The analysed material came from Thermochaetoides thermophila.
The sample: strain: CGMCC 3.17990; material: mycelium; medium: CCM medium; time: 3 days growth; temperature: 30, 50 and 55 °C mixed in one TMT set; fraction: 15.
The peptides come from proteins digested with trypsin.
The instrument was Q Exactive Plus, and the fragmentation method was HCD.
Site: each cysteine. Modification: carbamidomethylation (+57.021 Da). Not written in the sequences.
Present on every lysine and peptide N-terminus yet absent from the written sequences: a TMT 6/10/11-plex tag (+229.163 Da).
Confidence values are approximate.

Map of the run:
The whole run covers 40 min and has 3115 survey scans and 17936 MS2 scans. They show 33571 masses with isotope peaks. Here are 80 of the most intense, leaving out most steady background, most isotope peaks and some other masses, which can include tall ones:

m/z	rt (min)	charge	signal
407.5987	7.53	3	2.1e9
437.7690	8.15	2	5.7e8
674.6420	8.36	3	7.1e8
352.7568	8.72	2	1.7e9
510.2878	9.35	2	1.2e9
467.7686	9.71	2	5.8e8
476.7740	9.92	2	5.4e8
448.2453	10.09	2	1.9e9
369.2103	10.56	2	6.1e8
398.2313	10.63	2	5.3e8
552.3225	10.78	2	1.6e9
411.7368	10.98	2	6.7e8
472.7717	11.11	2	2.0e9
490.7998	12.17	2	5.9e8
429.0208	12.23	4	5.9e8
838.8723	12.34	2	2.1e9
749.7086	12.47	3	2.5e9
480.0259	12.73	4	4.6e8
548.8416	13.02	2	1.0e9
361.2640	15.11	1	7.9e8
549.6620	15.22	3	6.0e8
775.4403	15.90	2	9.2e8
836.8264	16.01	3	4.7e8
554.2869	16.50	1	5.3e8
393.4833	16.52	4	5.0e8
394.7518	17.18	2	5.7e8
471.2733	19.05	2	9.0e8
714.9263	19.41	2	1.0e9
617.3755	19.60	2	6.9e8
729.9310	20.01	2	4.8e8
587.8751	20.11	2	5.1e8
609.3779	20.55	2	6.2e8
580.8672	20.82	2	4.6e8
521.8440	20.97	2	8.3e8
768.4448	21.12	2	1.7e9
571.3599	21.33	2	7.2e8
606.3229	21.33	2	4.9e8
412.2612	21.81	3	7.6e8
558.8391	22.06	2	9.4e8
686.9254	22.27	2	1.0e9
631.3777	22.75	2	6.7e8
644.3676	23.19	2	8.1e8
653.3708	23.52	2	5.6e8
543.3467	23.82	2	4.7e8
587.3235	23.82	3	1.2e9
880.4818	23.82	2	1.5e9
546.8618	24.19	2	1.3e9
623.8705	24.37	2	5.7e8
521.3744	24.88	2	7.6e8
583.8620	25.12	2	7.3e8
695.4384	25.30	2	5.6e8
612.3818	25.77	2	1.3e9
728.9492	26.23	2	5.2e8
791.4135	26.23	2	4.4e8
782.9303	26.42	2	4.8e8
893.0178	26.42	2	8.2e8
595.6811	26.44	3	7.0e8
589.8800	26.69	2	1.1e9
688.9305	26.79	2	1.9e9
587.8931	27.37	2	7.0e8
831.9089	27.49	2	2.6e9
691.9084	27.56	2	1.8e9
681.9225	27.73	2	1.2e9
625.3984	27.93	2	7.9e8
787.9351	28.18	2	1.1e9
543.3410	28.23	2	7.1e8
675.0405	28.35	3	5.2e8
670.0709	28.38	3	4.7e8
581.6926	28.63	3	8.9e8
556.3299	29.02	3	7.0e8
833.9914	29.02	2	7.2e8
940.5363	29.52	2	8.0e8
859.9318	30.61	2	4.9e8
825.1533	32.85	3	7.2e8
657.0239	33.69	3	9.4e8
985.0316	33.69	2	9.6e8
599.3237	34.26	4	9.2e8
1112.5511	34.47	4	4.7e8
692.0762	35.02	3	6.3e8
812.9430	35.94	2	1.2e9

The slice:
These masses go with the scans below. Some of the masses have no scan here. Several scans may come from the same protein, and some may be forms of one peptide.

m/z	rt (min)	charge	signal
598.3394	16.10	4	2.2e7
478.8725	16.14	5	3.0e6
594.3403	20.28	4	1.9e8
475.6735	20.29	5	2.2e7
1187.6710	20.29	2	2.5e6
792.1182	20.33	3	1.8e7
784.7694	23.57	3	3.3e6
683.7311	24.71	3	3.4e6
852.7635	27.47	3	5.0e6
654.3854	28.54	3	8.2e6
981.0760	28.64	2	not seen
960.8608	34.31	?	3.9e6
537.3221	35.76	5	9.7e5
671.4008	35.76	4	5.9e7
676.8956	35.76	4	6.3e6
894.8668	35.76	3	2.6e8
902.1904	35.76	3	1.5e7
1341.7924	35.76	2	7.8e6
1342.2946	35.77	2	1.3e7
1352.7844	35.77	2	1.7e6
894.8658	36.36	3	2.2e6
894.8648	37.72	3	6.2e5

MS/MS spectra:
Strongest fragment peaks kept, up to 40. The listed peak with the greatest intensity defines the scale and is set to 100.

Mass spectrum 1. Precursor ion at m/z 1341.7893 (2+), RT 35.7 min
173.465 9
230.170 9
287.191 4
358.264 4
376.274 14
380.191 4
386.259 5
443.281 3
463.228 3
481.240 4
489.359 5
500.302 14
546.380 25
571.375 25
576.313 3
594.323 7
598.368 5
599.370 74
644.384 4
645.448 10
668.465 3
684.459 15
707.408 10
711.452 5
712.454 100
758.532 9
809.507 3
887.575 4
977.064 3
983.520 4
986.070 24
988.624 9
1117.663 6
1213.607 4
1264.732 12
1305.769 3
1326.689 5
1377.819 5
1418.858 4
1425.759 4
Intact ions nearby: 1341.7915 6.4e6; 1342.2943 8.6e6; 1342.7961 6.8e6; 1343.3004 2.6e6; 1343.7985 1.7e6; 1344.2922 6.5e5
Top hit: GVGGVIPPNATLIFETELVGIK (prob. 99%)
From: peptidylprolyl isomerase (CTHT_0068320, G0SH14, Chaetomium thermophilum)
Interpreted peaks:
230.170	cleaved tag
287.191	b1
358.264	a2
376.274	y1
380.191	PPNA internal
386.259	b2
443.281	b3
481.240	PPNAT internal
489.359	y2
500.302	b4
546.380	y3
571.375	a5
594.323	PPNATL internal
599.370	b5
645.448	y4
684.459	a6
712.454	b6
758.532	y5
809.507	b7
887.575	y6
977.064	y16-H2O 2+
986.070	y16 2+
988.624	y7
1117.663	y8
1264.732	y9
1305.769	b12
1377.819	y10
1418.858	b13

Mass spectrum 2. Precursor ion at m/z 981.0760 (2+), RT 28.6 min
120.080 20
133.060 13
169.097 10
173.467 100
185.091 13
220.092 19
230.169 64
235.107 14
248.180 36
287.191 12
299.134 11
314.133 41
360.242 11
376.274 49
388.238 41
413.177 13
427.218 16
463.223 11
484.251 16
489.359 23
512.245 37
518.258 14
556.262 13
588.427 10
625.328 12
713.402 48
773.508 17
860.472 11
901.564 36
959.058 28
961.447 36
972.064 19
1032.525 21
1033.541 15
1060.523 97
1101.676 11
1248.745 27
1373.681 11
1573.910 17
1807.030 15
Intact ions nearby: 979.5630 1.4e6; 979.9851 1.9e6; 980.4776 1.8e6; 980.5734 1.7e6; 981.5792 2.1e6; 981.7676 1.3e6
Top hit: GTPLN(deam)FTVGAGQVIK (prob. 98%)
From: peptidylprolyl isomerase (CTHT_0068320, G0SH14, Chaetomium thermophilum)
Interpreted peaks:
120.080	F immonium
230.169	cleaved tag
287.191	b1
360.242	a2
376.274	y1
388.238	b2
427.218	TPLN(deam) internal
489.359	y2
588.427	y3
713.402	b5
773.508	y5
860.472	b6
901.564	y7
972.064	parent-H2O 2+
1101.676	y9
1248.745	y10
1573.910	y13

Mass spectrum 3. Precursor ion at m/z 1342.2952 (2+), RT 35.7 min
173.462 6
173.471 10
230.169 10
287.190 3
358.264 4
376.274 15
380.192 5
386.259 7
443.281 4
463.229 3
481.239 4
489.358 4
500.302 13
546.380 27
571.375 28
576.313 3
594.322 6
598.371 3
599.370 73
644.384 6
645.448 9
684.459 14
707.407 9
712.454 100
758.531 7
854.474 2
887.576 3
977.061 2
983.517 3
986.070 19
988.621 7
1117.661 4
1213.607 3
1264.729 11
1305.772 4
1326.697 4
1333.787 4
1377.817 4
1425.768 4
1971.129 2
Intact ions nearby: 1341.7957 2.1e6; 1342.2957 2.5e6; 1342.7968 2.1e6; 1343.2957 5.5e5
Top hit: GVGGVIPPNATLIFETELVGIK selected as M+1 (prob. 99%)
From: peptidylprolyl isomerase (CTHT_0068320, G0SH14, Chaetomium thermophilum)
Interpreted peaks:
230.169	cleaved tag
287.190	b1
358.264	a2
376.274	y1
380.192	PPNA internal
386.259	b2
443.281	b3
481.239	PPNAT internal
489.358	y2
500.302	b4
546.380	y3
571.375	a5
594.322	PPNATL internal
599.370	b5
645.448	y4
684.459	a6
712.454	b6
758.531	y5
887.576	y6
977.061	y16-H2O 2+
986.070	y16 2+
988.621	y7
1117.661	y8
1264.729	y9
1305.772	b12
1377.817	y10
1971.129	y16

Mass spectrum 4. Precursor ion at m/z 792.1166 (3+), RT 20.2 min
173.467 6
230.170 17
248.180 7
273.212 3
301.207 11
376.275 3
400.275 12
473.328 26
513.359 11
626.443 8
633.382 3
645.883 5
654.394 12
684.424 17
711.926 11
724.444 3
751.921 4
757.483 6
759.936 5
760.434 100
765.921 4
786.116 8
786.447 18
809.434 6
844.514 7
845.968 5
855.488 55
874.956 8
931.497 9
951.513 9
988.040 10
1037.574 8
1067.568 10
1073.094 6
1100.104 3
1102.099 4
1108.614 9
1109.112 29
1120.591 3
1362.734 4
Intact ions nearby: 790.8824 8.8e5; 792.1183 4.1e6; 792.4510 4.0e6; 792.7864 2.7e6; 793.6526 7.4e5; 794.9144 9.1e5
Top hit: AVILMSHLGRPN(deam)GNPNPK (prob. 99%)
From: Phosphoglycerate kinase (CTHT_0037370, G0S7X8, Chaetomium thermophilum)
Interpreted peaks:
230.170	cleaved tag
273.212	a1
301.207	b1
376.275	y1
400.275	b2
473.328	y2
513.359	b3
626.443	b4
645.883	b10-NH3 2+
654.394	b10 2+
684.424	y4
751.921	b12-NH3 2+
757.483	b5
760.434	b12 2+
765.921	y12 2+
786.116	parent-H2O 3+
786.447	parent-NH3 3+
809.434	y13 2+
844.514	b6
845.968	b14 2+
855.488	y6
874.956	y14 2+
931.497	y15 2+
951.513	b16 2+
988.040	y16 2+
1037.574	y17 2+
1067.568	y8

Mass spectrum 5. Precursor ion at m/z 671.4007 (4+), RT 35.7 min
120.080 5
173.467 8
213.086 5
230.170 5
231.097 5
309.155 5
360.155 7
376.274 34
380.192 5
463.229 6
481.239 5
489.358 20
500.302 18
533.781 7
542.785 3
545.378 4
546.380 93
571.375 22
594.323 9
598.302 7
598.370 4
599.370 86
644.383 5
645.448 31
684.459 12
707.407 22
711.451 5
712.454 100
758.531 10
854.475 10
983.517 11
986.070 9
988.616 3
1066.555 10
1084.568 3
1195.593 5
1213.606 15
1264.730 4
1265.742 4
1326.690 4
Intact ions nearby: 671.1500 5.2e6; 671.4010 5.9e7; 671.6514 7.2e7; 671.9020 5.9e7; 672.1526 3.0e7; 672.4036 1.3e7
Same neutral mass as scan 1, at another charge and at about the same time. The peaks in common include scan 1's y1, y2, y3, y4, y5, y7, y9 and y16 2+.
Top hit: GVGGVIPPNATLIFETELVGIK (prob. 90%)
From: peptidylprolyl isomerase (CTHT_0068320, G0SH14, Chaetomium thermophilum)
Interpreted peaks:
120.080	F immonium
213.086	ET-H2O internal
230.170	cleaved tag
231.097	ET internal
309.155	PPN internal
376.274	y1
380.192	PPNA internal
481.239	PPNAT internal
489.358	y2
500.302	b4
546.380	y3
571.375	a5
594.323	PPNATL internal
599.370	b5
645.448	y4
684.459	a6
712.454	b6
758.531	y5
986.070	y16 2+
988.616	y7
1264.730	y9
1265.742	y9 13C

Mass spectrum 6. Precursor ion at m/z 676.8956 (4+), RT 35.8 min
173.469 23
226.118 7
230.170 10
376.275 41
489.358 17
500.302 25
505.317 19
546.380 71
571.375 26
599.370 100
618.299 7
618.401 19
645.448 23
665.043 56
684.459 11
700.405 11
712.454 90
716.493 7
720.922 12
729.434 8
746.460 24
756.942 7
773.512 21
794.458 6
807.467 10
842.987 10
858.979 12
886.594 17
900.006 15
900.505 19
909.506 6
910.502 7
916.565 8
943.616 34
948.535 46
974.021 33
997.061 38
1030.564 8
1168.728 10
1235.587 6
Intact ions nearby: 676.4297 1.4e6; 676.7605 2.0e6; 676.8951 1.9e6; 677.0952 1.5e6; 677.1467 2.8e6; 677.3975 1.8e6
Against scan 5, the neutral mass is about 21.98 Da heavier. Shared peaks include that scan's b4, b5, b6, y1, y2, y3 and y4. Shifted by that mass, divided by the ion's charge: scan 5's y16 2+ to 997.061.
Top hit: GVGGVIPPNATLIFETELVGIK with a sodium ion in place of a proton (+21.982 Da); the site is not settled (prob. 90%)
From: peptidylprolyl isomerase (CTHT_0068320, G0SH14, Chaetomium thermophilum)
Interpreted peaks:
230.170	cleaved tag
376.275	y1
489.358	y2
500.302	b4
546.380	y3
571.375	a5
599.370	b5
645.448	y4
684.459	a6
700.405	y10 2+
712.454	b6
756.942	y11 2+
807.467	y12 2+
842.987	y13 2+
900.006	y14 2+
900.505	y14 2+ 13C
948.535	y15 2+
997.061	y16 2+

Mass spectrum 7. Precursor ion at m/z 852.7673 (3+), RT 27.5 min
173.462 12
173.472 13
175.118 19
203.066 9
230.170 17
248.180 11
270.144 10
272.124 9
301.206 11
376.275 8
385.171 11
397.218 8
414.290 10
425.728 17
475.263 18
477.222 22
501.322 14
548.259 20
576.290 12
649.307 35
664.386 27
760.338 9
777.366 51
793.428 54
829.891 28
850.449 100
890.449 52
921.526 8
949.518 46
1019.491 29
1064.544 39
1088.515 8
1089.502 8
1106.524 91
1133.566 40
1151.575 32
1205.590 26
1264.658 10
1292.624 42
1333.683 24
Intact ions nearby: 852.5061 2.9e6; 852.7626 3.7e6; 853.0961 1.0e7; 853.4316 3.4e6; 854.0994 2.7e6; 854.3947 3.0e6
Top hit: AISYEGVDSLSVSELQTACAAR (prob. 99%)
From: Letm1 RBD domain-containing protein (CTHT_0073430, G0SHU7, Chaetomium thermophilum)
Interpreted peaks:
175.118	y1
203.066	DS internal
230.170	cleaved tag
272.124	GVD internal
301.206	b1
414.290	b2
477.222	y4
501.322	b3
548.259	y5
649.307	y6
664.386	b4
760.338	y7-NH3
777.366	y7
793.428	b5
850.449	b6
890.449	y8
921.526	a7
949.518	b7
1019.491	y9
1064.544	b8
1088.515	y10-H2O
1089.502	y10-NH3
1106.524	y10
1133.566	b9-H2O
1151.575	b9
1205.590	y11
1264.658	b10
1292.624	y12
1333.683	b11-H2O

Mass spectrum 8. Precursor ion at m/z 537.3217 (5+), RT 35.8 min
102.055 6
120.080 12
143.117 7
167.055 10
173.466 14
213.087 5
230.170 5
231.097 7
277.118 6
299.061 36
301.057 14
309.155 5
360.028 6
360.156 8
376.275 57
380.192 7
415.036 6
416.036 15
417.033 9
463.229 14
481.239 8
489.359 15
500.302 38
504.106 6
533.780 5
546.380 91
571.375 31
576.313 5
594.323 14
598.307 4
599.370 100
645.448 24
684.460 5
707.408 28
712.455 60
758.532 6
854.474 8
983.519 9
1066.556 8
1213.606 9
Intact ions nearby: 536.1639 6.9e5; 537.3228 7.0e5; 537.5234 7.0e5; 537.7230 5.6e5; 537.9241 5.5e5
Same neutral mass as scan 5, in a different charge state and at about the same time. Recurring here: scan 5's b4, b5, b6, y1, y2, y3, y4 and y5.
Top hit: GVGGVIPPNATLIFETELVGIK (prob. 90%)
From: peptidylprolyl isomerase (CTHT_0068320, G0SH14, Chaetomium thermophilum)
Interpreted peaks:
102.055	E immonium
120.080	F immonium
213.087	ET-H2O internal
230.170	cleaved tag
231.097	ET internal
277.118	FE internal
309.155	PPN internal
376.275	y1
380.192	PPNA internal
481.239	PPNAT internal
489.359	y2
500.302	b4
546.380	y3
571.375	a5
594.323	PPNATL internal
599.370	b5
645.448	y4
684.460	a6
712.455	b6
758.532	y5

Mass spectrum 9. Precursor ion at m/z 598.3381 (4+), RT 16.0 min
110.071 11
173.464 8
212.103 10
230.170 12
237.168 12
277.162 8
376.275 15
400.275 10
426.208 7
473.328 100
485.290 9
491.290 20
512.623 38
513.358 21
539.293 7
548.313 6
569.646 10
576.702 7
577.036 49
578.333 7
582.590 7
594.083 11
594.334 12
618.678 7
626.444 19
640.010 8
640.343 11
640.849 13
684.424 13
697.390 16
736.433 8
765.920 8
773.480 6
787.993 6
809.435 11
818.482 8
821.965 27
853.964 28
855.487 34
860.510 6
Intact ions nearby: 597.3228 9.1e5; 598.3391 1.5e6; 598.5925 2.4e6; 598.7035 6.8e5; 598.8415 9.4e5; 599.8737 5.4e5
Against scan 4, the neutral mass is about 16.00 Da heavier. Shared peaks include that scan's b3, b4, y1, y2, y4, y6, y12 2+ and y13 2+. Moved by the same mass, divided by the ion's charge: scan 4's b5 to 773.480, b6 to 860.510, b14 2+ to 853.964.
Top hit: AVILM(ox)SHLGRPN(deam)GNPNPK (prob. 95%)
From: Phosphoglycerate kinase (CTHT_0037370, G0S7X8, Chaetomium thermophilum)
Interpreted peaks:
110.071	H immonium
212.103	NP internal
230.170	cleaved tag
237.168	y2 2+
376.275	y1
400.275	b2
426.208	GRPN(deam) internal
473.328	y2
512.623	b12 3+
513.358	b3
569.646	b14 3+
594.083	parent-NH3 4+
594.334	parent-NH3 4+ 13C
626.444	b4
640.010	b16 3+
640.343	b16 3+ 13C
640.849	y10 2+
684.424	y4
697.390	y11 2+
765.920	y12 2+
773.480	b5
809.435	y13 2+
853.964	b14 2+
855.487	y6
860.510	b6

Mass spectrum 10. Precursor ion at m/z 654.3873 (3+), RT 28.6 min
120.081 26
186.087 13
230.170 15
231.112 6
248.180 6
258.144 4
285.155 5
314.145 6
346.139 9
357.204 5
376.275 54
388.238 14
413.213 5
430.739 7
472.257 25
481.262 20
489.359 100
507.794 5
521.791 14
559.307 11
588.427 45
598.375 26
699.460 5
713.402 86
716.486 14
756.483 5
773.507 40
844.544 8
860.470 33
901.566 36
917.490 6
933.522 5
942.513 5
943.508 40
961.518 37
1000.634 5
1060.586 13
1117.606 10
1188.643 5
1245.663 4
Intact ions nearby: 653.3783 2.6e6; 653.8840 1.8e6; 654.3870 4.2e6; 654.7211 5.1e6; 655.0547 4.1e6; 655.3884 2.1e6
Same neutral mass as scan 2, at another charge and at about the same time. The peaks in common include that scan's b2, b5, b6, y1, y2, y3, y5 and y7.
Top hit: GTPLN(deam)FTVGAGQVIK (prob. 99%)
From: peptidylprolyl isomerase (CTHT_0068320, G0SH14, Chaetomium thermophilum)
Interpreted peaks:
120.081	F immonium
186.087	GQ internal
230.170	cleaved tag
258.144	TVG internal
285.155	GQV internal
314.145	GAGQ internal
376.275	y1
388.238	b2
489.359	y2
588.427	y3
598.375	b4
699.460	y4-NH3
713.402	b5
716.486	y4
756.483	y5-NH3
773.507	y5
844.544	y6
860.470	b6
901.566	y7
933.522	a7
943.508	b7-H2O
961.518	b7
1000.634	y8
1060.586	b8
1117.606	b9
1188.643	b10
1245.663	b11

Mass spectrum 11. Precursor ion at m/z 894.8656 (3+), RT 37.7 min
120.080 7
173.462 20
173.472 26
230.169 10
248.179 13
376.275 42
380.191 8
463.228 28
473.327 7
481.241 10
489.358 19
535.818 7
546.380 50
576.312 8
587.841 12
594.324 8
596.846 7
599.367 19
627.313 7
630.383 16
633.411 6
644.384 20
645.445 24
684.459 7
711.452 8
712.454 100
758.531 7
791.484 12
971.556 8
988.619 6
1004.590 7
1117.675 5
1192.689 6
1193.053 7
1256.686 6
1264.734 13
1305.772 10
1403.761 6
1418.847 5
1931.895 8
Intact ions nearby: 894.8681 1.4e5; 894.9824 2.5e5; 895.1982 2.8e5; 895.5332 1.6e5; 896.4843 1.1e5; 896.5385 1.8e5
The same neutral mass as scan 5, at another charge, but 2 min later. The peaks in common include that scan's b6, y1, y2, y3, y4, y5, y7 and y9.
Top hit: GVGGVIPPNATLIFETELVGIK (prob. 99%)
From: peptidylprolyl isomerase (CTHT_0068320, G0SH14, Chaetomium thermophilum)
Interpreted peaks:
120.080	F immonium
230.169	cleaved tag
376.275	y1
380.191	PPNA internal
481.241	PPNAT internal
489.358	y2
546.380	y3
594.324	PPNATL internal
599.367	b5
645.445	y4
684.459	a6
712.454	b6
758.531	y5
988.619	y7
1117.675	y8
1192.689	b11
1264.734	y9
1305.772	b12
1418.847	b13

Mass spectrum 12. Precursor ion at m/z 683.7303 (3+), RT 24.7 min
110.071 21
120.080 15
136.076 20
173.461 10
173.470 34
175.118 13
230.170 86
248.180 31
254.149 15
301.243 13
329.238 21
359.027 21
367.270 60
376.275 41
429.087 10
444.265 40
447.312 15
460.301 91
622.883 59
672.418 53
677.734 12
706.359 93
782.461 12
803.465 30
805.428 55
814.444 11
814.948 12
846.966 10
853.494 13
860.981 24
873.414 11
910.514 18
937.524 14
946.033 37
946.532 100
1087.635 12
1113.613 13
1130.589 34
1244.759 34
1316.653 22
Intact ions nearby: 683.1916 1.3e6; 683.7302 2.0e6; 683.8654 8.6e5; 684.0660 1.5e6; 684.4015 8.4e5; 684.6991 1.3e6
Top hit: VDFN(deam)VPLDADKK (prob. 99%)
From: Phosphoglycerate kinase (CTHT_0037370, G0S7X8, Chaetomium thermophilum)
Interpreted peaks:
120.080	F immonium
230.170	cleaved tag
301.243	a1
329.238	b1
367.270	y2 2+
376.275	y1
444.265	b2
460.301	y4 2+
622.883	y7 2+
672.418	y8 2+
677.734	parent-H2O 3+
706.359	b4
803.465	y10 2+
805.428	b5
860.981	y11 2+
1130.589	b8
1244.759	y7
1316.653	b10

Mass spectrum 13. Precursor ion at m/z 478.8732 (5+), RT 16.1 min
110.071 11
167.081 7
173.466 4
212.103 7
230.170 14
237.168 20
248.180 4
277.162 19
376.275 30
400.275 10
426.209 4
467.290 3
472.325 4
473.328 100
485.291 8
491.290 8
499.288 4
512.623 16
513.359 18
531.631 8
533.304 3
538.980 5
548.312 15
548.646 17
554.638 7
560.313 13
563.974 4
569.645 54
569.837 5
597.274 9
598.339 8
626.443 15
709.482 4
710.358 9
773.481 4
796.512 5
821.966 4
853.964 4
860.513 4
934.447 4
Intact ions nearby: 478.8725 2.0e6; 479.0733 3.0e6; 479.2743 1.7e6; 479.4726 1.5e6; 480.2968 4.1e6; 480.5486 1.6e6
The same neutral mass as scan 9, in a different charge state and at about the same time. The peaks in common include that scan's b5, b6, b12 3+, b14 2+, b14 3+, y1, y2 and y2 2+.
Top hit: AVILM(ox)SHLGRPN(deam)GNPNPK (prob. 80%); AVILM(ox)SHLGRPNGN(deam)PNPK (prob. 5%); AVILM(ox)SHLGRPNGNPN(deam)PK (prob. 5%)
The fragments leave the site open.
From: Phosphoglycerate kinase (CTHT_0037370, G0S7X8, Chaetomium thermophilum)
Interpreted peaks for the leading candidate:
110.071	H immonium
212.103	NP internal
230.170	cleaved tag
237.168	y2 2+
376.275	y1
400.275	b2
426.209	GRPN(deam) internal
473.328	y2
499.288	b7 2+
512.623	b12 3+
513.359	b3
531.631	b13 3+
569.645	b14 3+
598.339	parent 4+
626.443	b4
709.482	b5-CH4SO
773.481	b5
796.512	b6-CH4SO
853.964	b14 2+
860.513	b6

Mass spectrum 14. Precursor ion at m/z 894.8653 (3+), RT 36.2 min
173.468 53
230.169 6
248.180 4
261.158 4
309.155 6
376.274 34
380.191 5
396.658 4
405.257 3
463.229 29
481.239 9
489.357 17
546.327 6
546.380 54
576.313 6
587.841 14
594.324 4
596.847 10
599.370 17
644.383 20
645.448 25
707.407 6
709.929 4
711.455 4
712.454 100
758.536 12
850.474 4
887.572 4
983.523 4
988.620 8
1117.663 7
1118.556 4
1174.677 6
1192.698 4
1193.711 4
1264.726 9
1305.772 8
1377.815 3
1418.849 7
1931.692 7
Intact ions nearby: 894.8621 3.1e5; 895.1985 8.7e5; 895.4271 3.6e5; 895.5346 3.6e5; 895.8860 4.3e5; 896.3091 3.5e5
The same neutral mass as scan 5, in a different charge state and at about the same time. Shared peaks include that scan's b6, y1, y2, y3, y4, y5, y7 and y9.
Top hit: GVGGVIPPNATLIFETELVGIK (prob. 99%)
From: peptidylprolyl isomerase (CTHT_0068320, G0SH14, Chaetomium thermophilum)
Interpreted peaks:
230.169	cleaved tag
261.158	IF internal
309.155	PPN internal
376.274	y1
380.191	PPNA internal
481.239	PPNAT internal
489.357	y2
546.380	y3
594.324	PPNATL internal
599.370	b5
645.448	y4
712.454	b6
758.536	y5
887.572	y6
988.620	y7
1117.663	y8
1174.677	b11-H2O
1264.726	y9
1305.772	b12
1377.815	y10
1418.849	b13

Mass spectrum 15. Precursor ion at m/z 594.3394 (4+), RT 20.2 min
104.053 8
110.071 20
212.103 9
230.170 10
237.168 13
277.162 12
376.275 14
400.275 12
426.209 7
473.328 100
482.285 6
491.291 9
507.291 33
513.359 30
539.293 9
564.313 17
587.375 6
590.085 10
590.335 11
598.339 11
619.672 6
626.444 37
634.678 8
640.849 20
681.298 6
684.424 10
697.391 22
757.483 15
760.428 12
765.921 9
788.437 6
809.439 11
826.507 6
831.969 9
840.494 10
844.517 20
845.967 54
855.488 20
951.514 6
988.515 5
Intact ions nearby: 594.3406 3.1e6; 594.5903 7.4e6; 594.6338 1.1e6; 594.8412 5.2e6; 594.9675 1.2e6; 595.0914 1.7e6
The same neutral mass as scan 4, in a different charge state and at about the same time. The peaks in common include that scan's b14 2+, b16 2+, y1, y2, y4, y6, y12 2+ and y13 2+.
Top hit: AVILMSHLGRPN(deam)GNPNPK (prob. 95%)
From: Phosphoglycerate kinase (CTHT_0037370, G0S7X8, Chaetomium thermophilum)
Interpreted peaks:
104.053	M immonium
110.071	H immonium
212.103	NP internal
230.170	cleaved tag
237.168	y2 2+
376.275	y1
400.275	b2
426.209	GRPN(deam) internal
473.328	y2
482.285	b7-H2O 2+
491.291	b7 2+
507.291	b12 3+
513.359	b3
564.313	b14 3+
587.375	y3
590.085	parent-NH3 4+
590.335	parent-NH3 4+ 13C
626.444	b4
634.678	b16 3+
640.849	y10 2+
684.424	y4
697.391	y11 2+
757.483	b5
760.428	b12 2+
765.921	y12 2+
809.439	y13 2+
826.507	b6-H2O
844.517	b6
845.967	b14 2+
855.488	y6
951.514	b16 2+

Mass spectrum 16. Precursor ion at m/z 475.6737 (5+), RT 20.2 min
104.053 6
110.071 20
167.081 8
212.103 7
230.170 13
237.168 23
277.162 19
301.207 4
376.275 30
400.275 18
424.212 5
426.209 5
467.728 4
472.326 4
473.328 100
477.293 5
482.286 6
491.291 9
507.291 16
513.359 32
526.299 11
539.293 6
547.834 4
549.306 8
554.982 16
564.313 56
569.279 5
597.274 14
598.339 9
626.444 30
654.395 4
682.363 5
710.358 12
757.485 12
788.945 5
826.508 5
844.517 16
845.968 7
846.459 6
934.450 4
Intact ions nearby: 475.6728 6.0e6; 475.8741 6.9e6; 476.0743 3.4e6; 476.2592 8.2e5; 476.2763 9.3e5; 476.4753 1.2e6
The same neutral mass as scan 15, in a different charge state and at about the same time. Shared peaks include that scan's b6, b7 2+, b12 3+, b14 2+, b14 3+, y1, y2 and y2 2+.
Top hit: AVILMSHLGRPN(deam)GNPNPK (prob. 90%)
From: Phosphoglycerate kinase (CTHT_0037370, G0S7X8, Chaetomium thermophilum)
Interpreted peaks:
104.053	M immonium
110.071	H immonium
212.103	NP internal
230.170	cleaved tag
237.168	y2 2+
301.207	b1
376.275	y1
400.275	b2
426.209	GRPN(deam) internal
473.328	y2
482.286	b7-H2O 2+
491.291	b7 2+
507.291	b12 3+
513.359	b3
526.299	b13 3+
547.834	b8 2+
564.313	b14 3+
626.444	b4
654.395	b10 2+
757.485	b5
788.945	b13 2+
826.508	b6-H2O
844.517	b6
845.968	b14 2+

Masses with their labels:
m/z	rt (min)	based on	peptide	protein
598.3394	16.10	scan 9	AVILM(ox)SHLGRPN(deam)GNPNPK	Phosphoglycerate kinase (G0S7X8)
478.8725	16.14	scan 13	AVILM(ox)SHLGRPN(deam)GNPNPK (site uncertain)	Phosphoglycerate kinase (G0S7X8)
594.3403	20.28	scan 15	AVILMSHLGRPN(deam)GNPNPK	Phosphoglycerate kinase (G0S7X8)
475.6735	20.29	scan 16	AVILMSHLGRPN(deam)GNPNPK	Phosphoglycerate kinase (G0S7X8)
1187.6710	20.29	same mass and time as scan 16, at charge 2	AVILMSHLGRPN(deam)GNPNPK	Phosphoglycerate kinase (G0S7X8)
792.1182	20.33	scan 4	AVILMSHLGRPN(deam)GNPNPK	Phosphoglycerate kinase (G0S7X8)
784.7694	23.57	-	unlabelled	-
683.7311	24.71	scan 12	VDFN(deam)VPLDADKK	Phosphoglycerate kinase (G0S7X8)
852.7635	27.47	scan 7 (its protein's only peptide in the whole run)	AISYEGVDSLSVSELQTACAAR	Letm1 RBD domain-containing protein (G0SHU7) (rests on one peptide)
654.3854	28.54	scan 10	GTPLN(deam)FTVGAGQVIK	peptidylprolyl isomerase (G0SH14)
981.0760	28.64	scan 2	GTPLN(deam)FTVGAGQVIK	peptidylprolyl isomerase (G0SH14)
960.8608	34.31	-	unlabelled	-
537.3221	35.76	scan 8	GVGGVIPPNATLIFETELVGIK	peptidylprolyl isomerase (G0SH14)
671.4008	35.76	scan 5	GVGGVIPPNATLIFETELVGIK	peptidylprolyl isomerase (G0SH14)
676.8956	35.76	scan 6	GVGGVIPPNATLIFETELVGIK + a sodium ion in place of a proton (+21.982 Da) (site open)	peptidylprolyl isomerase (G0SH14)
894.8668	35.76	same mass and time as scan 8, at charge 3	GVGGVIPPNATLIFETELVGIK	peptidylprolyl isomerase (G0SH14)
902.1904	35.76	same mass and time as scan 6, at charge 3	GVGGVIPPNATLIFETELVGIK, carrying a sodium ion in place of a proton (+21.982 Da) at an undetermined site	peptidylprolyl isomerase (G0SH14)
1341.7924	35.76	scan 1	GVGGVIPPNATLIFETELVGIK	peptidylprolyl isomerase (G0SH14)
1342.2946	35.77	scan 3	GVGGVIPPNATLIFETELVGIK selected as M+1	peptidylprolyl isomerase (G0SH14)
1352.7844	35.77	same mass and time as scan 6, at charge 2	GVGGVIPPNATLIFETELVGIK, carrying a sodium ion in place of a proton (+21.982 Da) at an undetermined site	peptidylprolyl isomerase (G0SH14)
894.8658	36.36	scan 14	GVGGVIPPNATLIFETELVGIK	peptidylprolyl isomerase (G0SH14)
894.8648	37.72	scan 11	GVGGVIPPNATLIFETELVGIK	peptidylprolyl isomerase (G0SH14)

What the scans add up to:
- Scans 1, 2, 3, 5, 6, 8, 10, 11 and 14: 2 peptides of peptidylprolyl isomerase (CTHT_0068320, G0SH14, Chaetomium thermophilum). These scans cover residues 50-64 and 93-114 of its 120 residues.
- Scans 4, 9, 12, 13, 15 and 16: 2 peptides of Phosphoglycerate kinase (CTHT_0037370, G0S7X8, Chaetomium thermophilum). These scans cover residues 23-34 and 58-75 of its 418 residues.